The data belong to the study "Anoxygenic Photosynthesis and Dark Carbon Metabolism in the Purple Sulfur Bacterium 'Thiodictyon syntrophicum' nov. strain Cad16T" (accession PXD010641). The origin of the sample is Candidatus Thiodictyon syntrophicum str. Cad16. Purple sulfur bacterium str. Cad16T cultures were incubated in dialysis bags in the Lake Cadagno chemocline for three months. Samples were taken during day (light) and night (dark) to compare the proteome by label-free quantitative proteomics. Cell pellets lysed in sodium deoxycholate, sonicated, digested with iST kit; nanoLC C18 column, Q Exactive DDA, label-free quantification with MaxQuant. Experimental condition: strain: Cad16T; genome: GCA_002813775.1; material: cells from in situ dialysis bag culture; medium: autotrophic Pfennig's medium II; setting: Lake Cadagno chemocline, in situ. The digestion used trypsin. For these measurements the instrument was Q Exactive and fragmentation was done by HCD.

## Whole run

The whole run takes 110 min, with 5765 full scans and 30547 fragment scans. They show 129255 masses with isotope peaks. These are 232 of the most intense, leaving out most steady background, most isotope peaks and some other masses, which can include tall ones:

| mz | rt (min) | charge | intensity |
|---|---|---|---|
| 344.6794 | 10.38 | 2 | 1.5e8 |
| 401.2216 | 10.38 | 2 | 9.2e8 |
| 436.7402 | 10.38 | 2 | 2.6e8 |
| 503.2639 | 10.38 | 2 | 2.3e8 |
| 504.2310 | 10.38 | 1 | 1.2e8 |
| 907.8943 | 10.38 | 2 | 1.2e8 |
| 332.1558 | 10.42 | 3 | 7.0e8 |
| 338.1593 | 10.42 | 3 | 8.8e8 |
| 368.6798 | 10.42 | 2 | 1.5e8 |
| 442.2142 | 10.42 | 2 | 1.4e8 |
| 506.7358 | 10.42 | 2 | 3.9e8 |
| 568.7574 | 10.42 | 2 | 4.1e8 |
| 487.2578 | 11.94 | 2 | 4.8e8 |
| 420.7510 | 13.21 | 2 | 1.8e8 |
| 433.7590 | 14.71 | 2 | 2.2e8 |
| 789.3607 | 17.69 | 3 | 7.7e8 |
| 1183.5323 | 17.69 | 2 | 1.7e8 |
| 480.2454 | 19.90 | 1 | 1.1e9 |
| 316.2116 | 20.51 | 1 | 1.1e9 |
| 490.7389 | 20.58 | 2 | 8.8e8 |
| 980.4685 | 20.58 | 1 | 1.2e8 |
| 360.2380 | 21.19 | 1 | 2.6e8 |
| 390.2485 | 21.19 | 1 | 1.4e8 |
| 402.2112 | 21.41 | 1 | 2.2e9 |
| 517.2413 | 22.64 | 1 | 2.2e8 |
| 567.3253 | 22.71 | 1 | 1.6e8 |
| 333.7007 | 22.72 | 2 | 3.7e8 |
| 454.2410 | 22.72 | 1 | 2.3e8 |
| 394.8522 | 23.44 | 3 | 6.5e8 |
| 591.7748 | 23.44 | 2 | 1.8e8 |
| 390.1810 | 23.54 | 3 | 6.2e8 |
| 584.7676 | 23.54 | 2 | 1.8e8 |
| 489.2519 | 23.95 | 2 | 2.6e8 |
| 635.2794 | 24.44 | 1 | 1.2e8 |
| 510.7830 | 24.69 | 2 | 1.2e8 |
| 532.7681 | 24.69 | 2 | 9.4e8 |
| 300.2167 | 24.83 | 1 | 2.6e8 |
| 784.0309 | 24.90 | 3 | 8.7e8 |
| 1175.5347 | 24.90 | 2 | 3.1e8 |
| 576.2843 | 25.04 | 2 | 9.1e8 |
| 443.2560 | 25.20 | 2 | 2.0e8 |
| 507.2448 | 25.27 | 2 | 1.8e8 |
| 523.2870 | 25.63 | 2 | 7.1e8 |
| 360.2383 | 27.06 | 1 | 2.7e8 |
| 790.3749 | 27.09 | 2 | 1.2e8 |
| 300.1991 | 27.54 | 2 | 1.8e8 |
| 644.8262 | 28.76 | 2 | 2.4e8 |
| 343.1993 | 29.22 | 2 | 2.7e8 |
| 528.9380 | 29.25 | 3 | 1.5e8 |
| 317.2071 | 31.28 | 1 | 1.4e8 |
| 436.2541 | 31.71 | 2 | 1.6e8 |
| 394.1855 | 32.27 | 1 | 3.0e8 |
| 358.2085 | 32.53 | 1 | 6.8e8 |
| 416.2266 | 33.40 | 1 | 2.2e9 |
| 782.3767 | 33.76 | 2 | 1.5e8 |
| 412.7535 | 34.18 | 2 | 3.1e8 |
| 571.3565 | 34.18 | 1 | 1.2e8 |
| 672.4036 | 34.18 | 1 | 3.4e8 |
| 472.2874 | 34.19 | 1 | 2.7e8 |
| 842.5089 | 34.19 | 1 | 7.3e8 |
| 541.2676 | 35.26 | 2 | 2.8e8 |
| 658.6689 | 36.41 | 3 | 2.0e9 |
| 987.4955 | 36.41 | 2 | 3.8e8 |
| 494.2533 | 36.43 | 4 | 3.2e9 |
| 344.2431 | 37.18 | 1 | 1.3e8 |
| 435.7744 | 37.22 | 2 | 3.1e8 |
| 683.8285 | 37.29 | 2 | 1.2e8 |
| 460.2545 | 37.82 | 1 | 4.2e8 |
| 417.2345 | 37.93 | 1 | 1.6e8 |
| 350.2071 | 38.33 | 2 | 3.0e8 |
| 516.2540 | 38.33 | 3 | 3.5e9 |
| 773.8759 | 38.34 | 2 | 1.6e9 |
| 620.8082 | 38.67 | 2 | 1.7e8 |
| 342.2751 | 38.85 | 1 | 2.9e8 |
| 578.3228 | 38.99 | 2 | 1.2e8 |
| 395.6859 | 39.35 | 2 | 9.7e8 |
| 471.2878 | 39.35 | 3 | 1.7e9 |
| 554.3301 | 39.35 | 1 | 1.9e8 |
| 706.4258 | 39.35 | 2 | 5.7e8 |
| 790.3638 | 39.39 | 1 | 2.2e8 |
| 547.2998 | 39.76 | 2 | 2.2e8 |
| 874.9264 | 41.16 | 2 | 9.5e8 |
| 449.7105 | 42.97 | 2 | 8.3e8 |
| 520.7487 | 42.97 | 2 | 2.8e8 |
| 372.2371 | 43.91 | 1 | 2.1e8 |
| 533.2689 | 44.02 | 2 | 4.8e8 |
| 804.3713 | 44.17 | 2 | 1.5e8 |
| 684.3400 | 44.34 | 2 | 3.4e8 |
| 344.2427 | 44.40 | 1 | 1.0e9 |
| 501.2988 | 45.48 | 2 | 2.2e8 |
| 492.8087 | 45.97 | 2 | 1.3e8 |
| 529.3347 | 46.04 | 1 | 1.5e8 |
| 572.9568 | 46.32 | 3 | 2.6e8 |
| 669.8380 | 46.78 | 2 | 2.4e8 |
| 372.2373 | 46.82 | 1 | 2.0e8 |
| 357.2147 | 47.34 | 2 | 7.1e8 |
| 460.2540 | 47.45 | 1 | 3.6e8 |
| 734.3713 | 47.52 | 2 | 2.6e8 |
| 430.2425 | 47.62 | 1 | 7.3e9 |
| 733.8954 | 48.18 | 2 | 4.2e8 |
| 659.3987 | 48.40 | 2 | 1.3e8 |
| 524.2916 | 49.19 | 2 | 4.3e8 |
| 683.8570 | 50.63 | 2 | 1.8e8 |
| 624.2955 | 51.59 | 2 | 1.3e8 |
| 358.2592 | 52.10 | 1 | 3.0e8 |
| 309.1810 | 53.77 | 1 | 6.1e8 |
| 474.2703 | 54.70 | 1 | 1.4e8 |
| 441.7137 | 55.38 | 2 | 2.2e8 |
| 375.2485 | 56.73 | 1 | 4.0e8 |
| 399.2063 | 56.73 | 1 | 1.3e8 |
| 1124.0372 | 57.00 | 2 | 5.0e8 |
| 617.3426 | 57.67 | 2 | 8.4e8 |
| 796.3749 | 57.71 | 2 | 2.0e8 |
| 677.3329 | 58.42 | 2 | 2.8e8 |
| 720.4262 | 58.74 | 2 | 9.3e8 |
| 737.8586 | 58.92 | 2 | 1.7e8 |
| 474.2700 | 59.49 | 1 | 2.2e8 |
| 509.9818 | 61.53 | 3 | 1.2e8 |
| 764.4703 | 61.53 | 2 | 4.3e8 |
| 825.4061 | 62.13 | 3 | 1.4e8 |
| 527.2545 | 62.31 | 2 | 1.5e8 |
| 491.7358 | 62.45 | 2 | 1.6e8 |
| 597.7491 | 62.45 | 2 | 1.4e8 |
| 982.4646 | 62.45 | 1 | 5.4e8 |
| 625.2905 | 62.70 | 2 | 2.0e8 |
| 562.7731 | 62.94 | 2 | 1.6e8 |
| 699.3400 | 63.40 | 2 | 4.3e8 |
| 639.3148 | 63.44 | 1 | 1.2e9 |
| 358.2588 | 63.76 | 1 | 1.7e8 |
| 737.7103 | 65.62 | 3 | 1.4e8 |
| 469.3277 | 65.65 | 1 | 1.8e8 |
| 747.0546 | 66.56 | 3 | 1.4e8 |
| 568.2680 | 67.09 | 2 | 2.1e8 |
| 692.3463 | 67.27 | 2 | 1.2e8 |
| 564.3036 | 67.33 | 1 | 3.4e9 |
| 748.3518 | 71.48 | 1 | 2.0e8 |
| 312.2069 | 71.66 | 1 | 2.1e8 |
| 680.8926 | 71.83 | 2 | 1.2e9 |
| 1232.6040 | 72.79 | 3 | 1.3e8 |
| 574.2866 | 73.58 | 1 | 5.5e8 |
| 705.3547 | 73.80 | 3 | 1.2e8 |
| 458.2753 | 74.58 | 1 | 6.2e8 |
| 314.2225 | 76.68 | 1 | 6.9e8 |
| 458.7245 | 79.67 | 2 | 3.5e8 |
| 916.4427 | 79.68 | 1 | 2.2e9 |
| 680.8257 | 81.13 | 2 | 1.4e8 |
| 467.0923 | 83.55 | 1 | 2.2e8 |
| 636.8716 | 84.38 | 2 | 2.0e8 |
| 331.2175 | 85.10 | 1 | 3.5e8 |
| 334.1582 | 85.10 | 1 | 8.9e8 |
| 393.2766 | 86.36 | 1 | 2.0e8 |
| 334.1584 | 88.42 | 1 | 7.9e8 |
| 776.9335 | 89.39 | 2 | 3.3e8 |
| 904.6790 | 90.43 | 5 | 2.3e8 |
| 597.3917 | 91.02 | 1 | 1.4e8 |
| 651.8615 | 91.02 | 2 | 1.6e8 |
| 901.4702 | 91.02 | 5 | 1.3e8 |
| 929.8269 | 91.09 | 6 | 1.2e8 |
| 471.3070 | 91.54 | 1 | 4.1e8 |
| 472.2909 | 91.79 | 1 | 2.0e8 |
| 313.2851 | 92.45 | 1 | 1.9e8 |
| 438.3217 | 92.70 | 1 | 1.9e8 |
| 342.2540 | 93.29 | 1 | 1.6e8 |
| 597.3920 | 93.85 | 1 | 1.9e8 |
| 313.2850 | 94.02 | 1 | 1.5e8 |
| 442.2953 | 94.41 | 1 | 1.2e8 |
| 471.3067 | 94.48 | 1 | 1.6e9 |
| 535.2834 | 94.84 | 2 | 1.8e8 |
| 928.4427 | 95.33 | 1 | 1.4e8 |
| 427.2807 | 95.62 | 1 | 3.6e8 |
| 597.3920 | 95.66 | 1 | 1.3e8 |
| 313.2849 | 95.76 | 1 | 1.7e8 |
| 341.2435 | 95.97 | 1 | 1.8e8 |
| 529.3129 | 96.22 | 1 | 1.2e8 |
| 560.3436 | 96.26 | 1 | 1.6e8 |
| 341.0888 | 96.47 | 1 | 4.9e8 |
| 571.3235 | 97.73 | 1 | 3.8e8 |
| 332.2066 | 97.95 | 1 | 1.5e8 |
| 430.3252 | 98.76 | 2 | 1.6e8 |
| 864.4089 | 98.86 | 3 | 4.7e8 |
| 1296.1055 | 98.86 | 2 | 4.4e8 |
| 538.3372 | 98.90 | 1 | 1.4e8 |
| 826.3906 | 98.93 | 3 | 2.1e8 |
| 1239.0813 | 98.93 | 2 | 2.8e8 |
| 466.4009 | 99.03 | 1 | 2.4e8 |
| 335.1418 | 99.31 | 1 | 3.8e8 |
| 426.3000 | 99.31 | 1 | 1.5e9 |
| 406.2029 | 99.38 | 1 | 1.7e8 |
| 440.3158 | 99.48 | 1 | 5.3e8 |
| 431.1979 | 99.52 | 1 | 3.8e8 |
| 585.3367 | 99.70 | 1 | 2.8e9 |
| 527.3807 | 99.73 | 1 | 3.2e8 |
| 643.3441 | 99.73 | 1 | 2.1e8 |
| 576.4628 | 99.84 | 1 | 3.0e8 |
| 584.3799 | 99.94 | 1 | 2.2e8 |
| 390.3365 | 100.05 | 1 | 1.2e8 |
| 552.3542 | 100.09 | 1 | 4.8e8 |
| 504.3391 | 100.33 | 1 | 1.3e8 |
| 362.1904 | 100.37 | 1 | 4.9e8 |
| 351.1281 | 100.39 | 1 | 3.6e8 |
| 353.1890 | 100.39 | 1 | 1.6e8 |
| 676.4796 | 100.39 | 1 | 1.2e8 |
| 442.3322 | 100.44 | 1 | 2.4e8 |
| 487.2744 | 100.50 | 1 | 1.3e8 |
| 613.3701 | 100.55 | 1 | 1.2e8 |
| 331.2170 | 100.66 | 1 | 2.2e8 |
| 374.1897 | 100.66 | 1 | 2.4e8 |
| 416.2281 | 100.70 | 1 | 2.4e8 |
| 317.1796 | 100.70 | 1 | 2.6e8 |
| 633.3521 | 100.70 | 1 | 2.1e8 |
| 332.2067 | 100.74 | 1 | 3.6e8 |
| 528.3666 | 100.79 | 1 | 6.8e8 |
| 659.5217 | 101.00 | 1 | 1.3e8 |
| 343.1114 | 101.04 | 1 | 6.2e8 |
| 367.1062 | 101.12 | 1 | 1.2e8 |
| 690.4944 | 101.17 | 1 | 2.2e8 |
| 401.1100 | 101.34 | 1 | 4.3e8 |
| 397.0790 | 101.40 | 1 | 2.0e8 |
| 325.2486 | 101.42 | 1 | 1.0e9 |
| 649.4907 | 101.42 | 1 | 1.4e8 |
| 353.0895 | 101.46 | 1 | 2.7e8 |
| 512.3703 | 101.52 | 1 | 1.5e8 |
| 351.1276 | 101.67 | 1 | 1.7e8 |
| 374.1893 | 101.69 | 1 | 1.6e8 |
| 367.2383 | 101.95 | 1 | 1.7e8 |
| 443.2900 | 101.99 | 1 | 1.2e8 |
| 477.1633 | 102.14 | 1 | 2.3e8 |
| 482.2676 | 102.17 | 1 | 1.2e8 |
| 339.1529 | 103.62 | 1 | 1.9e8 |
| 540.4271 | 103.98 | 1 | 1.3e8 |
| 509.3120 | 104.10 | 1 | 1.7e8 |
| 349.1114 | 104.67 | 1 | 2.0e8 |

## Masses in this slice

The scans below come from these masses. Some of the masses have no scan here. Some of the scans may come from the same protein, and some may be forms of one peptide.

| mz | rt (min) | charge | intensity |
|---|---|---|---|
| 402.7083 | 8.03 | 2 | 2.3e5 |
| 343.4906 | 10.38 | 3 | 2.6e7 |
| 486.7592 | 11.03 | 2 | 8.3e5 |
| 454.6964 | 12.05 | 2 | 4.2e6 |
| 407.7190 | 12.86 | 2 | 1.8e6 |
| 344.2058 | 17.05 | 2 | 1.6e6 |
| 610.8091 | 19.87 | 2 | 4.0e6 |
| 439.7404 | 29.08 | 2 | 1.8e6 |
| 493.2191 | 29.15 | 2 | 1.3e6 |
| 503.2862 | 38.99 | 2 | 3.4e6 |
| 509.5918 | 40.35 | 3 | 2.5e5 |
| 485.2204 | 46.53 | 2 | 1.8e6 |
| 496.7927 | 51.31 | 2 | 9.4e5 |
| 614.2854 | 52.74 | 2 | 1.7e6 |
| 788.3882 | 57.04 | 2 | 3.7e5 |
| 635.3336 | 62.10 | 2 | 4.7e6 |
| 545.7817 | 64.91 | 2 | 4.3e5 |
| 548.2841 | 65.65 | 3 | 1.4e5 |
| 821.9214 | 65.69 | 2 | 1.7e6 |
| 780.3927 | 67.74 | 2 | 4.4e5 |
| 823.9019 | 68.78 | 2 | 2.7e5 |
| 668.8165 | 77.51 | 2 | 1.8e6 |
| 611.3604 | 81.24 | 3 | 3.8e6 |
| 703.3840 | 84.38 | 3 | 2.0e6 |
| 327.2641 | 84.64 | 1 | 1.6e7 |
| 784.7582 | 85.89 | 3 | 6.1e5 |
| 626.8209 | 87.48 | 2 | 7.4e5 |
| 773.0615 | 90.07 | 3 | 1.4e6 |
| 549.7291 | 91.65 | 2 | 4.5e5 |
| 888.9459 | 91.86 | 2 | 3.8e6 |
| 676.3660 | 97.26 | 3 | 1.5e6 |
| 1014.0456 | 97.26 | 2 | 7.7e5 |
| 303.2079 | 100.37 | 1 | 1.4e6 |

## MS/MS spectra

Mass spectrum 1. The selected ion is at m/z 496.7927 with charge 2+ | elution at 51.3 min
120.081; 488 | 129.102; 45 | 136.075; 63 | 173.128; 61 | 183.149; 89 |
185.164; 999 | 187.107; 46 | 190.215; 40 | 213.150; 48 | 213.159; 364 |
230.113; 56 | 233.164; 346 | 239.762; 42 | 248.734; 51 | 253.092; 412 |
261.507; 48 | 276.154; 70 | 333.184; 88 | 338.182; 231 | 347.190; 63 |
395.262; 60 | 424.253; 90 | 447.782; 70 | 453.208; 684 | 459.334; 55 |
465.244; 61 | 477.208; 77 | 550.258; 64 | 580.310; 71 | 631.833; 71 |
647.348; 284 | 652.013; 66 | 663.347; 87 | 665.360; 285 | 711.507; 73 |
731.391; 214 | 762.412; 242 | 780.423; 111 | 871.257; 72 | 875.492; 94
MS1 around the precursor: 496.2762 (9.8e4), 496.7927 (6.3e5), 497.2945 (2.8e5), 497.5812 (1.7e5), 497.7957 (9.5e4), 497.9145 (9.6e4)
ID: LVTVHDPIV, 0.98
From: Urease subunit gamma (ureA, A0A2K8U3K4, Candidatus Thiodictyon)
Assigned peaks: 580.310 is y5, 780.423 is y7, 213.159 is b2, 665.360 is b6, 333.184 is b6^2+, 762.412 is b7, 875.492 is b8, 395.262 is b4-18, 647.348 is b6-18, 185.164 is a2, 253.092 is int HD, 338.182 is int TVH, 453.208 is int TVHD

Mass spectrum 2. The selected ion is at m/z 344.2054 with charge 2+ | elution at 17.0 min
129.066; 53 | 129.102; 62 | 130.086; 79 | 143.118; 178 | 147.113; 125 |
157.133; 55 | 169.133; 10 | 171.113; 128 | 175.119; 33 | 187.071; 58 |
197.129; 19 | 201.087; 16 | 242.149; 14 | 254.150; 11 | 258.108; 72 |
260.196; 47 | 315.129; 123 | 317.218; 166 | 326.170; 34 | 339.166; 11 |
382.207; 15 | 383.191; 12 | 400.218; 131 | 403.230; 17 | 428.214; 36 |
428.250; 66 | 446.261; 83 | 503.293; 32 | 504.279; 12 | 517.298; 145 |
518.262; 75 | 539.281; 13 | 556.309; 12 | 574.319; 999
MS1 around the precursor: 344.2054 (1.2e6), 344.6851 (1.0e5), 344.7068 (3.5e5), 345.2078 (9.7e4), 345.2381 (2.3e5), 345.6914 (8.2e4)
ID: LGAEGIK, 0.99
From: Small ribosomal subunit protein uS3 (rpsC, A0A2K8UDS3, Candidatus Thiodictyon)
Assigned peaks: 147.113 is y1, 260.196 is y2, 317.218 is y3, 446.261 is y4, 517.298 is y5, 574.319 is y6, 171.113 is b2, 242.149 is b3, 428.214 is b5, 129.102 is y1-18, 130.086 is y1-17, 428.250 is y4-18, 556.309 is y6-18, 143.118 is a2, 400.218 is a5, 129.066 is int GA, 187.071 is int EG, 201.087 is int AE, 258.108 is int GAE, 315.129 is int GAEG

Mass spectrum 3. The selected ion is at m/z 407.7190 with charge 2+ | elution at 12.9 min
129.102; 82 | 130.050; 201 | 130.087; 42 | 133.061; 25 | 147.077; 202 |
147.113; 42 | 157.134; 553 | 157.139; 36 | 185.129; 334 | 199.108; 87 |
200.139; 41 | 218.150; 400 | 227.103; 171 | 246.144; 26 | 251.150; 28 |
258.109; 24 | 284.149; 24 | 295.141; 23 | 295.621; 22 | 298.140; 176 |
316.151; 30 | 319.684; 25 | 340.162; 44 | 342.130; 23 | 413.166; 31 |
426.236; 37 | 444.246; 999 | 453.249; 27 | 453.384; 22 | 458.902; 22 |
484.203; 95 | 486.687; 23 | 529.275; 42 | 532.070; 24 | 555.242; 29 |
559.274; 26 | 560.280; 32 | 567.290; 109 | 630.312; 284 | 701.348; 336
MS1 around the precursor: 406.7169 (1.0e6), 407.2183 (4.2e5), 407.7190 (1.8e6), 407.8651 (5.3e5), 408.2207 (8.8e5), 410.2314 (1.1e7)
ID: LAADPEAK, 0.99
From: Glucans biosynthesis protein G (THSYN_12895, A0A2K8U856, Candidatus Thiodictyon)
Assigned peaks: 147.113 is y1, 218.150 is y2, 444.246 is y4, 559.274 is y5, 630.312 is y6, 701.348 is y7, 185.129 is b2, 129.102 is y1-18, 130.087 is y1-17, 200.139 is y2-18, 426.236 is y4-18, 157.134 is a2, 199.108 is int PE-28, 227.103 is int PE, 258.109 is int AAD, 298.140 is int PEA, 342.130 is int DPE, 413.166 is int ADPE

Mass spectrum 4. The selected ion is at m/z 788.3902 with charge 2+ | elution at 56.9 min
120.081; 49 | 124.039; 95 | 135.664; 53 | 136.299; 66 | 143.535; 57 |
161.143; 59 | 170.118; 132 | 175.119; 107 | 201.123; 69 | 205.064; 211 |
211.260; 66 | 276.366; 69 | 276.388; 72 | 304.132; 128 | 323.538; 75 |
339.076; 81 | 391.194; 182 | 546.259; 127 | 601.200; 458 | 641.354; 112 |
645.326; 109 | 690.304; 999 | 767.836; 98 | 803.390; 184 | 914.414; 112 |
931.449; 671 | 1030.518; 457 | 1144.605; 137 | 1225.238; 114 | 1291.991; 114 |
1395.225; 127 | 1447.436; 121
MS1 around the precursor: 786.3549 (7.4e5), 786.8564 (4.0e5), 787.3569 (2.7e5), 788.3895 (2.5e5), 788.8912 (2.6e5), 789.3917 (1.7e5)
ID: GM[+15.9949]VELVQIPSDSER, 0.99
From: Glucans biosynthesis protein G (THSYN_12895, A0A2K8U856, Candidatus Thiodictyon)
Assigned peaks: 175.119 is y1, 391.194 is y3, 690.304 is y6, 803.390 is y7, 931.449 is y8, 1030.518 is y9, 205.064 is b2, 304.132 is b3, 546.259 is b5, 645.326 is b6, 914.414 is y8-17

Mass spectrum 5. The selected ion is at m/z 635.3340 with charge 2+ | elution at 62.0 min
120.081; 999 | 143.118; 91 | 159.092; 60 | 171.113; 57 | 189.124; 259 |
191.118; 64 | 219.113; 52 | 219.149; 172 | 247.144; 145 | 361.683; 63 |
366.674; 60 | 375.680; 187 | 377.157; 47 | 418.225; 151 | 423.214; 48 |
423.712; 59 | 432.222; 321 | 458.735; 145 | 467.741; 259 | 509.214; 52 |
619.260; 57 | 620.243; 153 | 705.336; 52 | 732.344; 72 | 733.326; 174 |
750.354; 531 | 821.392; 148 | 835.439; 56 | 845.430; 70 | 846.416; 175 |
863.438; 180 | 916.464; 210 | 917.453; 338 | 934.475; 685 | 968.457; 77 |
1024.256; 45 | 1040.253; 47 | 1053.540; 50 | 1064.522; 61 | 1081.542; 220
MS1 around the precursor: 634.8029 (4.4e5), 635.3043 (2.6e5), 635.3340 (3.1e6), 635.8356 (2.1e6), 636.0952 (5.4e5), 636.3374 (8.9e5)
ID: QAGHGGEIIAFVA, 0.90
From: Small ribosomal subunit protein uS8 (rpsH, A0A2K8UDU6, Candidatus Thiodictyon)
Assigned peaks: 189.124 is y2, 750.354 is b8, 375.680 is b8^2+, 863.438 is b9, 432.222 is b9^2+, 934.475 is b10, 467.741 is b10^2+, 1081.542 is b11, 171.113 is y2-18, 377.157 is b4-17, 619.260 is b7-18, 620.243 is b7-17, 732.344 is b8-18, 733.326 is b8-17, 366.674 is b8-18^2+, 845.430 is b9-18, 846.416 is b9-17, 423.214 is b9-18^2+, 423.712 is b9-17^2+, 916.464 is b10-18, 917.453 is b10-17, 458.735 is b10-18^2+, 1064.522 is b11-17, 835.439 is a9, 191.118 is int AF-28, 219.113 is int AF, 219.149 is int FV-28, 247.144 is int FV, 120.081 is immonium F

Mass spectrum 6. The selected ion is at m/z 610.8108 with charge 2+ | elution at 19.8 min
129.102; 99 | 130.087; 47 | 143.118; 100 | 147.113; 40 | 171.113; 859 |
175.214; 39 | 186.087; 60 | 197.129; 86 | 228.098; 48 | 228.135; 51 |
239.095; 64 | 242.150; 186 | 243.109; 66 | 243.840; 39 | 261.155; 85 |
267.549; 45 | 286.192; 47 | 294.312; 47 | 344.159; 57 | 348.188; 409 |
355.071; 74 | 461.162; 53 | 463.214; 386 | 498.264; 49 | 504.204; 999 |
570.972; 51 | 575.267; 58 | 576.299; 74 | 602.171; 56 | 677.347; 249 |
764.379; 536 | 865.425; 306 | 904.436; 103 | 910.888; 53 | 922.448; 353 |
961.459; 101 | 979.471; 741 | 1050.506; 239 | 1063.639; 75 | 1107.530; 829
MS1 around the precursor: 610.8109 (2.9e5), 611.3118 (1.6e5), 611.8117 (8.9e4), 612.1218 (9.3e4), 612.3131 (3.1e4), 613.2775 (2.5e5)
ID: IGAGGTSTLDSNK, 0.99
From: Glucans biosynthesis protein G (THSYN_12895, A0A2K8U856, Candidatus Thiodictyon)
Assigned peaks: 147.113 is y1, 261.155 is y2, 348.188 is y3, 463.214 is y4, 576.299 is y5, 677.347 is y6, 764.379 is y7, 865.425 is y8, 922.448 is y9, 979.471 is y10, 1050.506 is y11, 1107.530 is y12, 171.113 is b2, 242.150 is b3, 129.102 is y1-18, 130.087 is y1-17, 904.436 is y9-18, 961.459 is y10-18, 143.118 is a2, 186.087 is int GAG, 243.109 is int GAGG

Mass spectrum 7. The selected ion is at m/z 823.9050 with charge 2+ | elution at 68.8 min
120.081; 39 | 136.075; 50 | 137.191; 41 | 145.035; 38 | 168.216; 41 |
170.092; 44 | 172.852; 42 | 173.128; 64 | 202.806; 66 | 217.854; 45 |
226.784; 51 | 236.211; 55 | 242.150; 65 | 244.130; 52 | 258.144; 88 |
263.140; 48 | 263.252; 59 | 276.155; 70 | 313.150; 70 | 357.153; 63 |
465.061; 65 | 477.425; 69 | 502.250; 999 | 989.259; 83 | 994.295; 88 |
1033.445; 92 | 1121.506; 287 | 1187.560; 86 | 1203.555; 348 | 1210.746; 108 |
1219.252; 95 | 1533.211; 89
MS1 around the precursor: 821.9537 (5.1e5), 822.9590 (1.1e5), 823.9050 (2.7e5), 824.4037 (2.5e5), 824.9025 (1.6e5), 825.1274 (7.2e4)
ID: no confident match

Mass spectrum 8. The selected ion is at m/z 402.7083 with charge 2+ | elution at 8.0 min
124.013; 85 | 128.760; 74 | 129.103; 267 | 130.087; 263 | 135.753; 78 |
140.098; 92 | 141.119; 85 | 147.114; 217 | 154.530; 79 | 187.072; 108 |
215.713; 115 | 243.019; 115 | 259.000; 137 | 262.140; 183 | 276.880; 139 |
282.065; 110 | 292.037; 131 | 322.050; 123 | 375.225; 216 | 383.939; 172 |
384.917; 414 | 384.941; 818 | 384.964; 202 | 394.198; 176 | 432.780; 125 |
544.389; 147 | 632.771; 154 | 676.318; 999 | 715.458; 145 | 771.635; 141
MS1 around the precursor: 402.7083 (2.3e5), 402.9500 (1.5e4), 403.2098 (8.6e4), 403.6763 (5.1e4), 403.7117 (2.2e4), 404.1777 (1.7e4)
ID: KGEDIDK, 0.98
From: Small ribosomal subunit protein uS3 (rpsC, A0A2K8UDS3, Candidatus Thiodictyon)
Assigned peaks: 147.114 is y1, 262.140 is y2, 375.225 is y3, 676.318 is y6, 129.103 is y1-18, 130.087 is y1-17, 394.198 is prec-17^2+

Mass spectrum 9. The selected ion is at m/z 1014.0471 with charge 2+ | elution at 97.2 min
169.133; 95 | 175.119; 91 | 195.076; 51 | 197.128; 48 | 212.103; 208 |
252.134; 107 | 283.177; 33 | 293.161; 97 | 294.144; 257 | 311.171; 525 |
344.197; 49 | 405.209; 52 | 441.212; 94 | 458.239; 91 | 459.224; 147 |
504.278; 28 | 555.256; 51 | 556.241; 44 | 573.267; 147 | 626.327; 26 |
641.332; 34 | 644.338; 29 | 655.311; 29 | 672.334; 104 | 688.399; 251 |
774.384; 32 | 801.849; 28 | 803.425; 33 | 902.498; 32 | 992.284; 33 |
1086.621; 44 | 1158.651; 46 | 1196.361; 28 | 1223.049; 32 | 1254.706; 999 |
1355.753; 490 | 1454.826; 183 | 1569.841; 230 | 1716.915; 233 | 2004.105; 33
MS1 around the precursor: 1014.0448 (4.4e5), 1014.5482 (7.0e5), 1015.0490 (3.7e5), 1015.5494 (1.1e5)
ID: NPVFDVTPAALVDAIVTER, 0.99
From: Methylthioribose-1-phosphate isomerase (mtnA, A0A2K8U951, Candidatus Thiodictyon)
Assigned peaks: 175.119 is y1, 405.209 is y3, 504.278 is y4, 688.399 is y6, 803.425 is y7, 902.498 is y8, 1086.621 is y10, 1254.706 is y12, 1355.753 is y13, 1454.826 is y14, 1569.841 is y15, 1716.915 is y16, 212.103 is b2, 311.171 is b3, 458.239 is b4, 573.267 is b5, 672.334 is b6, 195.076 is b2-17, 293.161 is b3-18, 294.144 is b3-17, 441.212 is b4-17, 555.256 is b5-18, 556.241 is b5-17, 655.311 is b6-17, 283.177 is a3, 644.338 is a6, 169.133 is int PV-28, 197.128 is int PV, 344.197 is int PVF, 459.224 is int PVFD

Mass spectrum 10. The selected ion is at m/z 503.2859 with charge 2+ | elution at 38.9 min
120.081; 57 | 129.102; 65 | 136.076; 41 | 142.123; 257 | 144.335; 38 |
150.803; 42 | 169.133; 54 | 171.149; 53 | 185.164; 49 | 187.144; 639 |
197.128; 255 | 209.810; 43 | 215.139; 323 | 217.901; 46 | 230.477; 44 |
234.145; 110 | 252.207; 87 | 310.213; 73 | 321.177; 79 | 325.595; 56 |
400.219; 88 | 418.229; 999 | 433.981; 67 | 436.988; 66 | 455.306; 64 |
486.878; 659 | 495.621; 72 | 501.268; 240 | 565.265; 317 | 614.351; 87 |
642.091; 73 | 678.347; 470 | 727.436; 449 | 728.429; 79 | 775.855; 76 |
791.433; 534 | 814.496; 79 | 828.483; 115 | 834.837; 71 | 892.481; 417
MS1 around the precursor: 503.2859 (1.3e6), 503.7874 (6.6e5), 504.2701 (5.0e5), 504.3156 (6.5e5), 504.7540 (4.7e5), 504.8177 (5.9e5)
ID: ITILM[+15.9949]PSSK, 0.99
From: Small ribosomal subunit protein uS8 (rpsH, A0A2K8UDU6, Candidatus Thiodictyon)
Assigned peaks: 234.145 is y2, 321.177 is y3, 418.229 is y4, 565.265 is y5, 678.347 is y6, 791.433 is y7, 892.481 is y8, 215.139 is b2, 129.102 is y1-18, 400.219 is y4-18, 501.268 is y5-64, 614.351 is y6-64, 727.436 is y7-64, 828.483 is y8-64, 197.128 is b2-18, 310.213 is b3-18, 187.144 is a2

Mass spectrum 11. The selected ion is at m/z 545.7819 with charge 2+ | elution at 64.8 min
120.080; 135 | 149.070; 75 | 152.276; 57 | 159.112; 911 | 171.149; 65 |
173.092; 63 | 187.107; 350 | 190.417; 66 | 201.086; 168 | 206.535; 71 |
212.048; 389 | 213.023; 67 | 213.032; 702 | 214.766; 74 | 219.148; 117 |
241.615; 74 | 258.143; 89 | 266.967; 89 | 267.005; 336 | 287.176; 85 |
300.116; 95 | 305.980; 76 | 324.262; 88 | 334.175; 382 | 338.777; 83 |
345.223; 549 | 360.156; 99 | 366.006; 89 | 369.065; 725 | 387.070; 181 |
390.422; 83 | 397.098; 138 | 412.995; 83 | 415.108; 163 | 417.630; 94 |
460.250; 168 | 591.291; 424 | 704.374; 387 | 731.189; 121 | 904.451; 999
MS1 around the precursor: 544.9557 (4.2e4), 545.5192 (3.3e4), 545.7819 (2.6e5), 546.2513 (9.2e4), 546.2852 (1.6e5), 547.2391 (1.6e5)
ID: SVAELMDLGR, 0.99
From: Urease subunit gamma (ureA, A0A2K8U3K4, Candidatus Thiodictyon)
Assigned peaks: 345.223 is y3, 460.250 is y4, 591.291 is y5, 704.374 is y6, 904.451 is y8, 187.107 is b2, 258.143 is b3, 159.112 is a2, 173.092 is int AE-28, 201.086 is int AE, 360.156 is int LMD

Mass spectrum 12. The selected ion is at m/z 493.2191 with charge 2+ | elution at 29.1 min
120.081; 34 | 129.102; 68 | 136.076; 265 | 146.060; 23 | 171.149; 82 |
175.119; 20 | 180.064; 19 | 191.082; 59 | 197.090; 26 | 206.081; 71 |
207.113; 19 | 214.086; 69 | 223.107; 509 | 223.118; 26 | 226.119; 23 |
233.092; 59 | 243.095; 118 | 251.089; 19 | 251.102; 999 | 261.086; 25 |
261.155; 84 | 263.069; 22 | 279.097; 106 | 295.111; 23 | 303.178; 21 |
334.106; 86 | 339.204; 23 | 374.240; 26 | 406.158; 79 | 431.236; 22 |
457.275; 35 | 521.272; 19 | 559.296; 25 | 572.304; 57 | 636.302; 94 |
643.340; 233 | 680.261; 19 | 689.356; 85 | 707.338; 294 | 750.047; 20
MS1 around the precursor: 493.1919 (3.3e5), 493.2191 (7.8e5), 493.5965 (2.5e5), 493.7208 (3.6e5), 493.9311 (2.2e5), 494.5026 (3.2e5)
ID: DYADM[+15.9949]LNK, 0.99
From: Small ribosomal subunit protein uS3 (rpsC, A0A2K8UDS3, Candidatus Thiodictyon)
Assigned peaks: 261.155 is y2, 374.240 is y3, 521.272 is y4, 636.302 is y5, 707.338 is y6, 279.097 is b2, 129.102 is y1-18, 457.275 is y4-64, 572.304 is y5-64, 643.340 is y6-64, 261.086 is b2-18, 251.102 is a2, 263.069 is int DM[+15.9949], 334.106 is int ADM[+15.9949], 136.076 is immonium Y

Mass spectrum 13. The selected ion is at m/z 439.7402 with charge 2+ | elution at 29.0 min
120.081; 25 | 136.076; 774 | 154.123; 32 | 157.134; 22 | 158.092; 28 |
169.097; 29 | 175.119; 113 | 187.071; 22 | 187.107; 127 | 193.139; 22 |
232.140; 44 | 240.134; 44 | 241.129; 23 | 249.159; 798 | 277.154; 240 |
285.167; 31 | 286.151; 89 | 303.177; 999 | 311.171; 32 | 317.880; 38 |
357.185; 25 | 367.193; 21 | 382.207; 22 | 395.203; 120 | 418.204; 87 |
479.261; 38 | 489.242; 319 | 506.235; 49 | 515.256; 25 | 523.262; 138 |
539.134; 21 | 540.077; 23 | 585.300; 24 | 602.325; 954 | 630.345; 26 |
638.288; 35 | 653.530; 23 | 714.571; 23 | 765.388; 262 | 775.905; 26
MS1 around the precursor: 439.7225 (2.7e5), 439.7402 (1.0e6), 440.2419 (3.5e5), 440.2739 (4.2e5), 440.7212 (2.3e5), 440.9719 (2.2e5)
ID: LYLADQR, 0.99
From: Methylthioribose-1-phosphate isomerase (mtnA, A0A2K8U951, Candidatus Thiodictyon)
Assigned peaks: 175.119 is y1, 303.177 is y2, 418.204 is y3, 489.242 is y4, 602.325 is y5, 765.388 is y6, 277.154 is b2, 158.092 is y1-17, 285.167 is y2-18, 286.151 is y2-17, 585.300 is y5-17, 249.159 is a2, 187.071 is int AD, 136.076 is immonium Y

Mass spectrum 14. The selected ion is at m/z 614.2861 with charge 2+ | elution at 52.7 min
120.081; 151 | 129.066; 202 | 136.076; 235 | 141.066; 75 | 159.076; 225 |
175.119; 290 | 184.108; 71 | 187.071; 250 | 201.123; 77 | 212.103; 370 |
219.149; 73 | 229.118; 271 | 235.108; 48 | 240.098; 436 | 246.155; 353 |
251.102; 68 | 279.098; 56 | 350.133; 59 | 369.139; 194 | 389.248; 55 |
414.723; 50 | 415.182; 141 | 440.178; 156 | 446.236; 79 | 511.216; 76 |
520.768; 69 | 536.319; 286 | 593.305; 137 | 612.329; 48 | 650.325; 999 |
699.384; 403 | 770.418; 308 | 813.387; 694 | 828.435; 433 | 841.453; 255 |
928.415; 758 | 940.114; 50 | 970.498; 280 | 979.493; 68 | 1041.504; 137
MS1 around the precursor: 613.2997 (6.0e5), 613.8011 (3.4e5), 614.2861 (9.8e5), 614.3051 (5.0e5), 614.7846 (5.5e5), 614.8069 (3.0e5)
ID: ADIDYGFAEAR, 0.99
From: Small ribosomal subunit protein uS3 (rpsC, A0A2K8UDS3, Candidatus Thiodictyon)
Assigned peaks: 175.119 is y1, 246.155 is y2, 446.236 is y4, 593.305 is y5, 650.325 is y6, 813.387 is y7, 928.415 is y8, 1041.504 is y9, 187.071 is b2, 415.182 is b4, 159.076 is a2, 201.123 is int DI-28, 229.118 is int DI, 251.102 is int DY-28, 279.098 is int DY, 120.081 is immonium F, 136.076 is immonium Y

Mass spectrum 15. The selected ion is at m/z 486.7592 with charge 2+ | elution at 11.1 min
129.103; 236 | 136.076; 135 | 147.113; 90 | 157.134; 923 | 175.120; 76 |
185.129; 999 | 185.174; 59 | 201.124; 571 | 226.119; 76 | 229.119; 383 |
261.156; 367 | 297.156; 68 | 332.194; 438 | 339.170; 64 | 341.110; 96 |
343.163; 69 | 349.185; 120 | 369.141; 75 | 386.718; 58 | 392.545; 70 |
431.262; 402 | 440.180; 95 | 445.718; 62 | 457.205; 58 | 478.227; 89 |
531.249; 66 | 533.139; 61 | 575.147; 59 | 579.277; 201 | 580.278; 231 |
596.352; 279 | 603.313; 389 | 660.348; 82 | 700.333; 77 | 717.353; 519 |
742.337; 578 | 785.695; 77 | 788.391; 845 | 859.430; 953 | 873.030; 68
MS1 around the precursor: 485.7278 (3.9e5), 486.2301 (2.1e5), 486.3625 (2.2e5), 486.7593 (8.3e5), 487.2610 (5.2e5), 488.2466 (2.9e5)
ID: IAANGDVANK, 0.99
From: Methylthioribose-1-phosphate isomerase (mtnA, A0A2K8U951, Candidatus Thiodictyon)
Assigned peaks: 147.113 is y1, 261.156 is y2, 332.194 is y3, 431.262 is y4, 603.313 is y6, 717.353 is y7, 788.391 is y8, 859.430 is y9, 185.129 is b2, 129.103 is y1-18, 700.333 is y7-17, 157.134 is a2, 343.163 is int GDVA
Probably mixed in: VEYTESSR [z=2] - 175.120 is y1, 229.119 is b2, 349.185 is y3, 478.227 is y4, 579.277 is y5, 742.337 is y6

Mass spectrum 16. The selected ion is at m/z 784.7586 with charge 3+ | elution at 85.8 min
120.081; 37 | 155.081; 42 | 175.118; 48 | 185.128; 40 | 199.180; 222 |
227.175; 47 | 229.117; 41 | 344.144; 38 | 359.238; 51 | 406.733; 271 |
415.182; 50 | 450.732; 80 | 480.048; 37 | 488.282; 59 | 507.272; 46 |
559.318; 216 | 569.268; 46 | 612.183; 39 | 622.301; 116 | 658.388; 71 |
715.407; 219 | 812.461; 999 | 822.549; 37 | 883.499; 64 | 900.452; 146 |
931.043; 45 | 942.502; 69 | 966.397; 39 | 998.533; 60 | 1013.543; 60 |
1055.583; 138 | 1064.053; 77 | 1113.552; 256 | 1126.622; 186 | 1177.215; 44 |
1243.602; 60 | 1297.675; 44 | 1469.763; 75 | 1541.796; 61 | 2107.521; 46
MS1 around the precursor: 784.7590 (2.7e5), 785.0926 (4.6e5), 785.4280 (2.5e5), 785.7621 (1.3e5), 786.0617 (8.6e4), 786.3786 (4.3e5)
ID: LLPDRAEFLALDDAPGVAEAIR, 0.99
From: Methylthioribose-1-phosphate isomerase (mtnA, A0A2K8U951, Candidatus Thiodictyon)
Assigned peaks: 175.118 is y1, 359.238 is y3, 488.282 is y4, 559.318 is y5, 658.388 is y6, 715.407 is y7, 812.461 is y8, 406.733 is y8^2+, 883.499 is y9, 998.533 is y10, 1113.552 is y11, 1297.675 is y13, 227.175 is b2, 942.502 is b8, 1055.583 is b9, 1126.622 is b10, 1469.763 is b13, 199.180 is a2, 155.081 is int PG, 185.128 is int LA, 229.117 is int LD, 344.144 is int LDD, 415.182 is int ALDD, 569.268 is int PDRAE, 120.081 is immonium F

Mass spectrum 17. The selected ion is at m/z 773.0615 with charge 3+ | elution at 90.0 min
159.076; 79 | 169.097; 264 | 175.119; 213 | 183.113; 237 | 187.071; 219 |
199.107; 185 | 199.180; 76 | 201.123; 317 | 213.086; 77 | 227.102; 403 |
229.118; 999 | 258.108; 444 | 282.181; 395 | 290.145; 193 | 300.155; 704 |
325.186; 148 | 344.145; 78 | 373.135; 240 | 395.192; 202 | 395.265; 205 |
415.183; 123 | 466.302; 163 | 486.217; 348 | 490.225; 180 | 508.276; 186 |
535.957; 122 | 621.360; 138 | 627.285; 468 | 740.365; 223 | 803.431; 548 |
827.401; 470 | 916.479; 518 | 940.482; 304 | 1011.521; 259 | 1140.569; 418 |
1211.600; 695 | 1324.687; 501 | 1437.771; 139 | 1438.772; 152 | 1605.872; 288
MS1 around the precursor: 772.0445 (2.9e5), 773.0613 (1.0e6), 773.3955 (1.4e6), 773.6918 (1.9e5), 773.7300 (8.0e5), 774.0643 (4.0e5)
ID: LDAADPEPALLAEALSIHAEDR, 0.99
From: Methylthioribose-1-phosphate isomerase (mtnA, A0A2K8U951, Candidatus Thiodictyon)
Assigned peaks: 175.119 is y1, 290.145 is y2, 490.225 is y4, 627.285 is y5, 740.365 is y6, 827.401 is y7, 940.482 is y8, 1011.521 is y9, 1140.569 is y10, 1211.600 is y11, 1324.687 is y12, 1437.771 is y13, 803.431 is y15^2+, 916.479 is y17^2+, 229.118 is b2, 300.155 is b3, 486.217 is b5, 201.123 is a2, 159.076 is int DA-28, 169.097 is int PA, 187.071 is int DA, 199.107 is int PE-28, 213.086 is int DP, 227.102 is int PE, 258.108 is int DAA, 282.181 is int PAL, 373.135 is int DAAD, 395.192 is int PEPA, 395.265 is int PALL, 466.302 is int PALLA, 508.276 is int PEPAL, 621.360 is int PEPALL, 1438.772 is y13 M+1

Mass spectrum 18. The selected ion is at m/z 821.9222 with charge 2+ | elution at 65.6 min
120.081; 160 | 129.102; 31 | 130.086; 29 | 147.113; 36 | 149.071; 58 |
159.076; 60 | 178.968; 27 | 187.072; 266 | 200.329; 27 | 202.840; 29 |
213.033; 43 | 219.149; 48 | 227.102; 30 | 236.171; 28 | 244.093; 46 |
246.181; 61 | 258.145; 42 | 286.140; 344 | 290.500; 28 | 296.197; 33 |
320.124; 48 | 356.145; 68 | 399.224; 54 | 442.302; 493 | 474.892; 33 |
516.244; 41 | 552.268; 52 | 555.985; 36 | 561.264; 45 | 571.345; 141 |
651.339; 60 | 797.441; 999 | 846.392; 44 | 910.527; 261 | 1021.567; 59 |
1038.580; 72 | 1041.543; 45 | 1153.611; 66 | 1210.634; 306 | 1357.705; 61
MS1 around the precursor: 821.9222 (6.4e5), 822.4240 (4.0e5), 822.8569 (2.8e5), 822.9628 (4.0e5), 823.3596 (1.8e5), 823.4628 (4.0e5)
ID: GEVFGDQLPEEPVVK, 0.99
From: Small ribosomal subunit protein uS3 (rpsC, A0A2K8UDS3, Candidatus Thiodictyon)
Assigned peaks: 147.113 is y1, 246.181 is y2, 442.302 is y4, 571.345 is y5, 797.441 is y7, 399.224 is y7^2+, 910.527 is y8, 1038.580 is y9, 1153.611 is y10, 1210.634 is y11, 1357.705 is y12, 187.072 is b2, 286.140 is b3, 846.392 is b8, 129.102 is y1-18, 130.086 is y1-17, 159.076 is a2, 258.145 is a3, 227.102 is int PE, 244.093 is int DQ, 296.197 is int PVV, 320.124 is int FGD, 356.145 is int PEE, 552.268 is int PEEPV, 651.339 is int PEEPVV, 120.081 is immonium F

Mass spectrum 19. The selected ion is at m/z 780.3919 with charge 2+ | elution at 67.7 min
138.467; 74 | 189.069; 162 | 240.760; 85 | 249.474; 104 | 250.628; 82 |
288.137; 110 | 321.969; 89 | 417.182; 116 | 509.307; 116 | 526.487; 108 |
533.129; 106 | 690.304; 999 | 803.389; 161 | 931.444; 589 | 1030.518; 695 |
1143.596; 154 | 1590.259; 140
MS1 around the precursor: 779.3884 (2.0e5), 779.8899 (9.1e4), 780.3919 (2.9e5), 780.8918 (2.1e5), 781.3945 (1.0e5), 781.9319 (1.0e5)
Against scan 4, this peptide measures about 16.00 Da lighter. Shared peaks include scan 4's y6, y7, y8 and y9. Shifted by that mass: that scan's b2 to 189.069, b3 to 288.137.
ID: GMVELVQIPSDSER, 0.99
From: Glucans biosynthesis protein G (THSYN_12895, A0A2K8U856, Candidatus Thiodictyon)
Assigned peaks: 690.304 is y6, 803.389 is y7, 931.444 is y8, 1030.518 is y9, 1143.596 is y10, 189.069 is b2, 288.137 is b3, 417.182 is b4

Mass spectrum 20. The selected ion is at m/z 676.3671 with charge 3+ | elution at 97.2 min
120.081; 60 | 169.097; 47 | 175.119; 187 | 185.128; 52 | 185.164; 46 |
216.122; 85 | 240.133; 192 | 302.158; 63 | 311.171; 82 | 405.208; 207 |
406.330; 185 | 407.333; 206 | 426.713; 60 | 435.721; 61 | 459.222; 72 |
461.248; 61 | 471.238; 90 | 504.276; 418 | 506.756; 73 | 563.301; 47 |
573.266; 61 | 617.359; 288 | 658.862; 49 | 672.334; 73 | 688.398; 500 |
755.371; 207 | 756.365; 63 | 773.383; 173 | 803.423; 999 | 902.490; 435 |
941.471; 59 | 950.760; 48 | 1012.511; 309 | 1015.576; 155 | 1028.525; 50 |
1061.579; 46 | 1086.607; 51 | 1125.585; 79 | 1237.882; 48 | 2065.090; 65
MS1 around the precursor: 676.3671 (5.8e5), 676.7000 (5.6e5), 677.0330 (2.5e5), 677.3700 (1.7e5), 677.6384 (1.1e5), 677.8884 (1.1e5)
Same neutral mass as scan 9, at another charge and at about the same time. Recurring here: that scan's b6, y1, y3, y4, y6, y7, y8 and y10.
ID: NPVFDVTPAALVDAIVTER, 0.98
From: Methylthioribose-1-phosphate isomerase (mtnA, A0A2K8U951, Candidatus Thiodictyon)
Assigned peaks: 175.119 is y1, 405.208 is y3, 504.276 is y4, 617.359 is y5, 688.398 is y6, 803.423 is y7, 902.490 is y8, 1015.576 is y9, 1086.607 is y10, 311.171 is b3, 573.266 is b5, 672.334 is b6, 773.383 is b7, 941.471 is b9, 1012.511 is b10, 1125.585 is b11, 755.371 is b7-18, 169.097 is int PA, 185.128 is int AL, 240.133 is int PAA, 459.222 is int PVFD, 120.081 is immonium F

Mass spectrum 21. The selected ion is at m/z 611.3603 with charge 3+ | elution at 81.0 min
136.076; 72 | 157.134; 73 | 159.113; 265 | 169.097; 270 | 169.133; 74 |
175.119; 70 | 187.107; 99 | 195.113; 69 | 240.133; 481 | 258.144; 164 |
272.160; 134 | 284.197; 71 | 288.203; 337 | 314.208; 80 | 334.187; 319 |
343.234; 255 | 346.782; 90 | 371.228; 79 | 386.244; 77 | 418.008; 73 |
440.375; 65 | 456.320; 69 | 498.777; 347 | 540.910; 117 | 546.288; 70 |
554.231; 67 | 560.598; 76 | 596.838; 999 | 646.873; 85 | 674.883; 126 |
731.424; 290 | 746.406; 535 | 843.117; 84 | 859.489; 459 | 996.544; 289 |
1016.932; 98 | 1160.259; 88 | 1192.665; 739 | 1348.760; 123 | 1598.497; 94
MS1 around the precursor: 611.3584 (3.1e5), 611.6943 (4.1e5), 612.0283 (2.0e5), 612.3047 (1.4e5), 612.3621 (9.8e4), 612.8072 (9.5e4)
ID: VSAILGVPVHISIEEIR, 0.99
From: Small ribosomal subunit protein uS3 (rpsC, A0A2K8UDS3, Candidatus Thiodictyon)
Assigned peaks: 175.119 is y1, 288.203 is y2, 546.288 is y4, 746.406 is y6, 859.489 is y7, 996.544 is y8, 498.777 is y8^2+, 1192.665 is y10, 596.838 is y10^2+, 1348.760 is y12, 674.883 is y12^2+, 731.424 is y13^2+, 187.107 is b2, 258.144 is b3, 371.228 is b4, 169.097 is b2-18, 240.133 is b3-18, 159.113 is a2, 343.234 is a4, 272.160 is int SAI, 284.197 is int ILG, 314.208 is int ISI, 334.187 is int PVH

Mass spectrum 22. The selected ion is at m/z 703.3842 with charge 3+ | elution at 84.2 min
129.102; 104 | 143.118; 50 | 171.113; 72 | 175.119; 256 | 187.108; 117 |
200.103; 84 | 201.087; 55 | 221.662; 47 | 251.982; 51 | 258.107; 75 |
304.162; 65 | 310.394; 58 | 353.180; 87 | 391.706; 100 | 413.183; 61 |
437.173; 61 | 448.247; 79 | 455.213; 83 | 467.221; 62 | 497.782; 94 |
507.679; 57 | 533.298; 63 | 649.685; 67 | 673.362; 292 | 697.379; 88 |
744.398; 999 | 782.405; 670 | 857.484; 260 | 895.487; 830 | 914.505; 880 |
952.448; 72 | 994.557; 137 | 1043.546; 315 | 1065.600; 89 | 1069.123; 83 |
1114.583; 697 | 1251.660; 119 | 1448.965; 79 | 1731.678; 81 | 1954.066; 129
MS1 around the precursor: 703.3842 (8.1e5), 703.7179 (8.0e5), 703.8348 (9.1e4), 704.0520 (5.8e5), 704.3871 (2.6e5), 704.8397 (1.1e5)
ID: KPELDAQLVAEGIAQQLER, 0.99
From: Small ribosomal subunit protein uS3 (rpsC, A0A2K8UDS3, Candidatus Thiodictyon)
Assigned peaks: 175.119 is y1, 304.162 is y2, 673.362 is y5, 744.398 is y6, 857.484 is y7, 914.505 is y8, 1043.546 is y9, 1114.583 is y10, 782.405 is b7, 391.706 is b7^2+, 895.487 is b8, 448.247 is b8^2+, 994.557 is b9, 497.782 is b9^2+, 1065.600 is b10, 533.298 is b10^2+, 1251.660 is b12, 697.379 is prec-18^3+, 143.118 is int VA-28, 171.113 is int VA, 200.103 is int AQ, 201.087 is int AE, 258.107 is int AEG, 455.213 is int PELD

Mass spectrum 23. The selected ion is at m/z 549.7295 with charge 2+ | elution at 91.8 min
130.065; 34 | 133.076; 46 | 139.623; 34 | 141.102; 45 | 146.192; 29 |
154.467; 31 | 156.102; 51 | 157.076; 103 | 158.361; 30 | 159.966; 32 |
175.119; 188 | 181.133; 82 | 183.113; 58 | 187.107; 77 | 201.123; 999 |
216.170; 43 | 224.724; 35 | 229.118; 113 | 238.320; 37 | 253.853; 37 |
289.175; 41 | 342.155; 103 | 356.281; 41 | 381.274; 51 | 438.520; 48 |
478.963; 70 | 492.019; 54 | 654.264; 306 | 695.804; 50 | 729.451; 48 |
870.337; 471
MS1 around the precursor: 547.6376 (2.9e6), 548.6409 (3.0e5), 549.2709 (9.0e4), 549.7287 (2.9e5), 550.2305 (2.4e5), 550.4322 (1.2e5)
ID: unknown

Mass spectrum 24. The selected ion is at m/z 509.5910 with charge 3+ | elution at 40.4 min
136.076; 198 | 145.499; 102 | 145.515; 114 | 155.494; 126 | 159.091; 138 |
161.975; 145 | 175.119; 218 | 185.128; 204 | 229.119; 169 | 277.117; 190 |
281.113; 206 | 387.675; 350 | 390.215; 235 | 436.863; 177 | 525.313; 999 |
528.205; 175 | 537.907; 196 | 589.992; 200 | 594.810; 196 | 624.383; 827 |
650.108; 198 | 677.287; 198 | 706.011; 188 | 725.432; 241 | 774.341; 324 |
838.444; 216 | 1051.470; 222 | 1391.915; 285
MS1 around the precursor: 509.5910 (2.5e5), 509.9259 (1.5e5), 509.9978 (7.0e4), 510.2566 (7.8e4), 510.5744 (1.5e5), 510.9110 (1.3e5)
ID: RPSALVEPDGDWGK, 0.90
From: Glucans biosynthesis protein G (THSYN_12895, A0A2K8U856, Candidatus Thiodictyon)
Assigned peaks: 390.215 is y3, 677.287 is y6, 774.341 is y7, 387.675 is y7^2+, 525.313 is b5, 624.383 is b6, 185.128 is int AL, 229.119 is int VE, 159.091 is immonium W

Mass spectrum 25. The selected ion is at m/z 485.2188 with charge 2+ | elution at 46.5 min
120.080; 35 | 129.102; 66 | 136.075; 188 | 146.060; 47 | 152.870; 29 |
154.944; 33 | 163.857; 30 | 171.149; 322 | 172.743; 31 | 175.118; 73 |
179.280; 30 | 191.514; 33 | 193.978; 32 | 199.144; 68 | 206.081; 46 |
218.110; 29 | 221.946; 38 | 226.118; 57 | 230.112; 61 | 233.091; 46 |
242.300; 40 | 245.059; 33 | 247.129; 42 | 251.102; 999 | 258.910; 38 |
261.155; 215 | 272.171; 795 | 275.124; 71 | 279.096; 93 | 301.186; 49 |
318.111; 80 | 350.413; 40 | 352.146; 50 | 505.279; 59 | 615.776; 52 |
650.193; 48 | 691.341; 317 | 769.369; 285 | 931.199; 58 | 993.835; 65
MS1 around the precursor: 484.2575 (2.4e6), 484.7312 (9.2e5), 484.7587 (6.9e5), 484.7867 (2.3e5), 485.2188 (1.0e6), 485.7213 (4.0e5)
Relative to scan 12, this peptide measures about 16.00 Da lighter. The peaks in common include scan 12's b2 and y2. Moved by the same mass: that scan's y4 to 505.279, y6 to 691.341.
ID: DYADMLNK, 0.80
From: Small ribosomal subunit protein uS3 (rpsC, A0A2K8UDS3, Candidatus Thiodictyon), if the peptide is right
Assigned peaks: 261.155 is y2, 505.279 is y4, 691.341 is y6, 279.096 is b2, 129.102 is y1-18, 251.102 is a2, 318.111 is int ADM, 136.075 is immonium Y

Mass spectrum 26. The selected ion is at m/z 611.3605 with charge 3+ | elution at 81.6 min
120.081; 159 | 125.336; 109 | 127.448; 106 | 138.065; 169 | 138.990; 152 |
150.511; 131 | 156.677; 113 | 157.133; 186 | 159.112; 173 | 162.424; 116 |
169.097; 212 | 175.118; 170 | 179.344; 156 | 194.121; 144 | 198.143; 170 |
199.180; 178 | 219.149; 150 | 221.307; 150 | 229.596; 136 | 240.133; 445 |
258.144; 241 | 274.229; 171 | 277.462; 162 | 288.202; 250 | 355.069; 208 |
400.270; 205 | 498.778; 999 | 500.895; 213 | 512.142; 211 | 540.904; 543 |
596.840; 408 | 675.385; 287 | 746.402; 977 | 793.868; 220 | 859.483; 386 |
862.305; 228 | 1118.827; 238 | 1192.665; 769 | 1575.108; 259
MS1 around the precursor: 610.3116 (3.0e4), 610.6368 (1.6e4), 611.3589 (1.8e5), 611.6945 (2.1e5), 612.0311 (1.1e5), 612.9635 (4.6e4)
Same precursor as scan 21. The peaks in common include scan 21's b3, y1, y2, y6, y7, y8^2+, y10 and y10^2+.
ID: VSAILGVPVHISIEEIR, 0.90
From: Small ribosomal subunit protein uS3 (rpsC, A0A2K8UDS3, Candidatus Thiodictyon)
Assigned peaks: 175.118 is y1, 288.202 is y2, 746.402 is y6, 859.483 is y7, 498.778 is y8^2+, 1192.665 is y10, 596.840 is y10^2+, 258.144 is b3, 169.097 is b2-18, 240.133 is b3-18, 159.112 is a2

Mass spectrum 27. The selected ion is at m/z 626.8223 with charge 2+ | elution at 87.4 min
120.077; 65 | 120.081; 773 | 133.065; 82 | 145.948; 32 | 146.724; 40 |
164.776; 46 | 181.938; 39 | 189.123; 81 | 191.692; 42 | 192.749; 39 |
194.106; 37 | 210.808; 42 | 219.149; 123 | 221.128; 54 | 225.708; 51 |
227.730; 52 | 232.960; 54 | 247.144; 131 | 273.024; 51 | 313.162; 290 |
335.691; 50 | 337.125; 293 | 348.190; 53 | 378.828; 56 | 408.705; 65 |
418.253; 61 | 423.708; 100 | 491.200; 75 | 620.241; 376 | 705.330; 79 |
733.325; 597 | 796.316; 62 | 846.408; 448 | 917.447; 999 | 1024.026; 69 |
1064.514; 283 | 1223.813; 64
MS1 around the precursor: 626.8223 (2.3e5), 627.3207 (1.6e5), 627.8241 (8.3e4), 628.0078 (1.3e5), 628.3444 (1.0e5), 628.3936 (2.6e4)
Compared with scan 5, the neutral mass is about 17.02 Da lighter. Shared peaks include that scan's y2. Moved by the same mass, divided by the ion's charge: that scan's b8 to 733.325, b9 to 846.408, b9^2+ to 423.708, b10 to 917.447, b11 to 1064.514.
ID: [-17.0265]-QAGHGGEIIAFVA, 0.99
From: Small ribosomal subunit protein uS8 (rpsH, A0A2K8UDU6, Candidatus Thiodictyon)
Assigned peaks: 189.123 is y2, 491.200 is b6, 620.241 is b7, 733.325 is b8, 846.408 is b9, 423.708 is b9^2+, 917.447 is b10, 1064.514 is b11, 705.330 is a8, 219.149 is int FV-28, 247.144 is int FV, 120.081 is immonium F

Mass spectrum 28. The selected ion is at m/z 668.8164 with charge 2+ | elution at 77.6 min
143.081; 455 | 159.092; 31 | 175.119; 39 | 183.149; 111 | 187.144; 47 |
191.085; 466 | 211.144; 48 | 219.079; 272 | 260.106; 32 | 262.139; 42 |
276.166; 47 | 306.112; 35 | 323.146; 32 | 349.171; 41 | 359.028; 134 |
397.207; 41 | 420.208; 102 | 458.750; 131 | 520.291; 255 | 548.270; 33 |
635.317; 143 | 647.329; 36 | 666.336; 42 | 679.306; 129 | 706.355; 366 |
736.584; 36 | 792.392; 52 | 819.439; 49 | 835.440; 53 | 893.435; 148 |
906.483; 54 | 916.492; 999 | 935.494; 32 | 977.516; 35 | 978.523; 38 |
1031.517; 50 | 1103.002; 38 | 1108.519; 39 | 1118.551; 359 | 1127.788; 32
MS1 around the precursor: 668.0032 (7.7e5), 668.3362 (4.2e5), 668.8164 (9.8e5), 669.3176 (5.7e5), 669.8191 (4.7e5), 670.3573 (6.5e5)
ID: SMSDPIADMLTR, 0.99
From: Small ribosomal subunit protein uS8 (rpsH, A0A2K8UDU6, Candidatus Thiodictyon)
Assigned peaks: 175.119 is y1, 276.166 is y2, 520.291 is y4, 635.317 is y5, 706.355 is y6, 819.439 is y7, 916.492 is y8, 458.750 is y8^2+, 1031.517 is y9, 1118.551 is y10, 219.079 is b2, 306.112 is b3, 191.085 is a2, 183.149 is int PI-28, 211.144 is int PI, 397.207 is int DPIA
Probably mixed in: NAHGLTALGAAMTLMQASDK [z=3] - 262.139 is y2, 323.146 is b3, 349.171 is y3, 420.208 is y4, 548.270 is y5, 679.306 is y6, 792.392 is y7, 835.440 is b9, 893.435 is y8, 906.483 is b10, 977.516 is b11

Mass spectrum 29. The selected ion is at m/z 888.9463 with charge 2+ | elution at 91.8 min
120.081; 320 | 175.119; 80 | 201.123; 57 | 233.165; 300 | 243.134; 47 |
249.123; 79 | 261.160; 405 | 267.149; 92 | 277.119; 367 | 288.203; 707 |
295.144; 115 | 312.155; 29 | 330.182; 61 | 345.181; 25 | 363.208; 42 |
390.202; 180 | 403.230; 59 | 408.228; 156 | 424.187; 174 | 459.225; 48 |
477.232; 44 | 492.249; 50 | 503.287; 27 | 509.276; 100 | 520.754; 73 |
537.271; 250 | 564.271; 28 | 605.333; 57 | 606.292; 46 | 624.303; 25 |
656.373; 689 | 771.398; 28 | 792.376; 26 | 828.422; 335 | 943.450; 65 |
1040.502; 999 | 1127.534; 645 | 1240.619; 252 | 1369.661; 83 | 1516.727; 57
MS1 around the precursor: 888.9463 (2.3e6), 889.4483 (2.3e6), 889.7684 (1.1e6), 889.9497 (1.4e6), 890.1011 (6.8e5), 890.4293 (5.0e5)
ID: LFFELSPDGDGPVDLR, 0.99
From: Glucans biosynthesis protein G (THSYN_12895, A0A2K8U856, Candidatus Thiodictyon)
Assigned peaks: 175.119 is y1, 288.203 is y2, 403.230 is y3, 656.373 is y6, 771.398 is y7, 828.422 is y8, 943.450 is y9, 1040.502 is y10, 520.754 is y10^2+, 1127.534 is y11, 564.271 is y11^2+, 1240.619 is y12, 1369.661 is y13, 1516.727 is y14, 261.160 is b2, 408.228 is b3, 537.271 is b4, 233.165 is a2, 509.276 is a4, 201.123 is int LS, 243.134 is int EL, 249.123 is int FE-28, 267.149 is int FF-28, 277.119 is int FE, 295.144 is int FF, 312.155 is int PVD, 390.202 is int FEL, 424.187 is int FFE, 477.232 is int FELS, 120.081 is immonium F

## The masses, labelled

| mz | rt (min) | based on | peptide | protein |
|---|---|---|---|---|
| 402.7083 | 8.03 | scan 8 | KGEDIDK | rpsC |
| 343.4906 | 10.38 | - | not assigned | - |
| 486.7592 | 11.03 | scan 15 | IAANGDVANK | mtnA |
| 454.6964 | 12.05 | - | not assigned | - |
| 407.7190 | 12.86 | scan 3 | LAADPEAK | Glucans biosynthesis protein G (A0A2K8U856) |
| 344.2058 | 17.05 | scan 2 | LGAEGIK | rpsC |
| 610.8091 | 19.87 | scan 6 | IGAGGTSTLDSNK | Glucans biosynthesis protein G (A0A2K8U856) |
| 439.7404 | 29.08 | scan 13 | LYLADQR | mtnA |
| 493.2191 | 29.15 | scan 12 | DYADM[+15.9949]LNK | rpsC |
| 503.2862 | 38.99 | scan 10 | ITILM[+15.9949]PSSK | rpsH |
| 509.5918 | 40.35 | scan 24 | RPSALVEPDGDWGK | Glucans biosynthesis protein G (A0A2K8U856) |
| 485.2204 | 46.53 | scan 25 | DYADMLNK (uncertain) | rpsC, if the peptide is right |
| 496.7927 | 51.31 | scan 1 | LVTVHDPIV | ureA |
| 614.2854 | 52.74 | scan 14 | ADIDYGFAEAR | rpsC |
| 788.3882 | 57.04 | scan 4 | GM[+15.9949]VELVQIPSDSER | Glucans biosynthesis protein G (A0A2K8U856) |
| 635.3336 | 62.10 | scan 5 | QAGHGGEIIAFVA | rpsH |
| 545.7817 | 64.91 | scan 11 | SVAELMDLGR | ureA |
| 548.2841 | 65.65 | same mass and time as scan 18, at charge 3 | GEVFGDQLPEEPVVK | rpsC |
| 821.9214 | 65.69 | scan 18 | GEVFGDQLPEEPVVK | rpsC |
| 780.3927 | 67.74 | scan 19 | GMVELVQIPSDSER | Glucans biosynthesis protein G (A0A2K8U856) |
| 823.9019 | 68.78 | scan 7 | not assigned | - |
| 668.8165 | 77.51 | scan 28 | SMSDPIADMLTR | rpsH |
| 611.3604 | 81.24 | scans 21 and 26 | VSAILGVPVHISIEEIR | rpsC |
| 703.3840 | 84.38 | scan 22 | KPELDAQLVAEGIAQQLER | rpsC |
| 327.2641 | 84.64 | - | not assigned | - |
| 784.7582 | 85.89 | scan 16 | LLPDRAEFLALDDAPGVAEAIR | mtnA |
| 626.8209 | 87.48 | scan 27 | [-17.0265]-QAGHGGEIIAFVA | rpsH |
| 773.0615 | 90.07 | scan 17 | LDAADPEPALLAEALSIHAEDR | mtnA |
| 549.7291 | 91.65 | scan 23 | not assigned | - |
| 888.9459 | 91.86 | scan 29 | LFFELSPDGDGPVDLR | Glucans biosynthesis protein G (A0A2K8U856) |
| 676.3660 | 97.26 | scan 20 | NPVFDVTPAALVDAIVTER | mtnA |
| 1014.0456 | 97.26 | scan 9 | NPVFDVTPAALVDAIVTER | mtnA |
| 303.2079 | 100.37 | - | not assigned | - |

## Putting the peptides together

- Scans 1 and 11: 2 peptides of Urease subunit gamma (ureA, A0A2K8U3K4, Candidatus Thiodictyon). These scans cover residues 52-61 and 92-100 of its 100 residues.
- Scans 2, 8, 12, 14, 18, 21, 22 and 26: 7 peptides of Small ribosomal subunit protein uS3 (rpsC, A0A2K8UDS3, Candidatus Thiodictyon). These scans cover residues 28-35, 80-86, 91-126, 144-150, 180-190 and 205-219 of its 233 residues. Scan 25 may belong here too.
- Scans 3, 4, 6, 19, 24 and 29: 5 peptides of Glucans biosynthesis protein G (THSYN_12895, A0A2K8U856, Candidatus Thiodictyon). These scans cover residues 363-390, 418-425, 436-448 and 496-511 of its 532 residues.
- Scans 5, 10, 27 and 28: 3 peptides of Small ribosomal subunit protein uS8 (rpsH, A0A2K8UDU6, Candidatus Thiodictyon). These scans cover residues 2-13, 23-31 and 119-131 of its 131 residues.
- Scans 9, 13, 15, 16, 17 and 20: 5 peptides of Methylthioribose-1-phosphate isomerase (mtnA, A0A2K8U951, Candidatus Thiodictyon). These scans cover residues 22-50, 118-139, 245-254 and 317-335 of its 351 residues.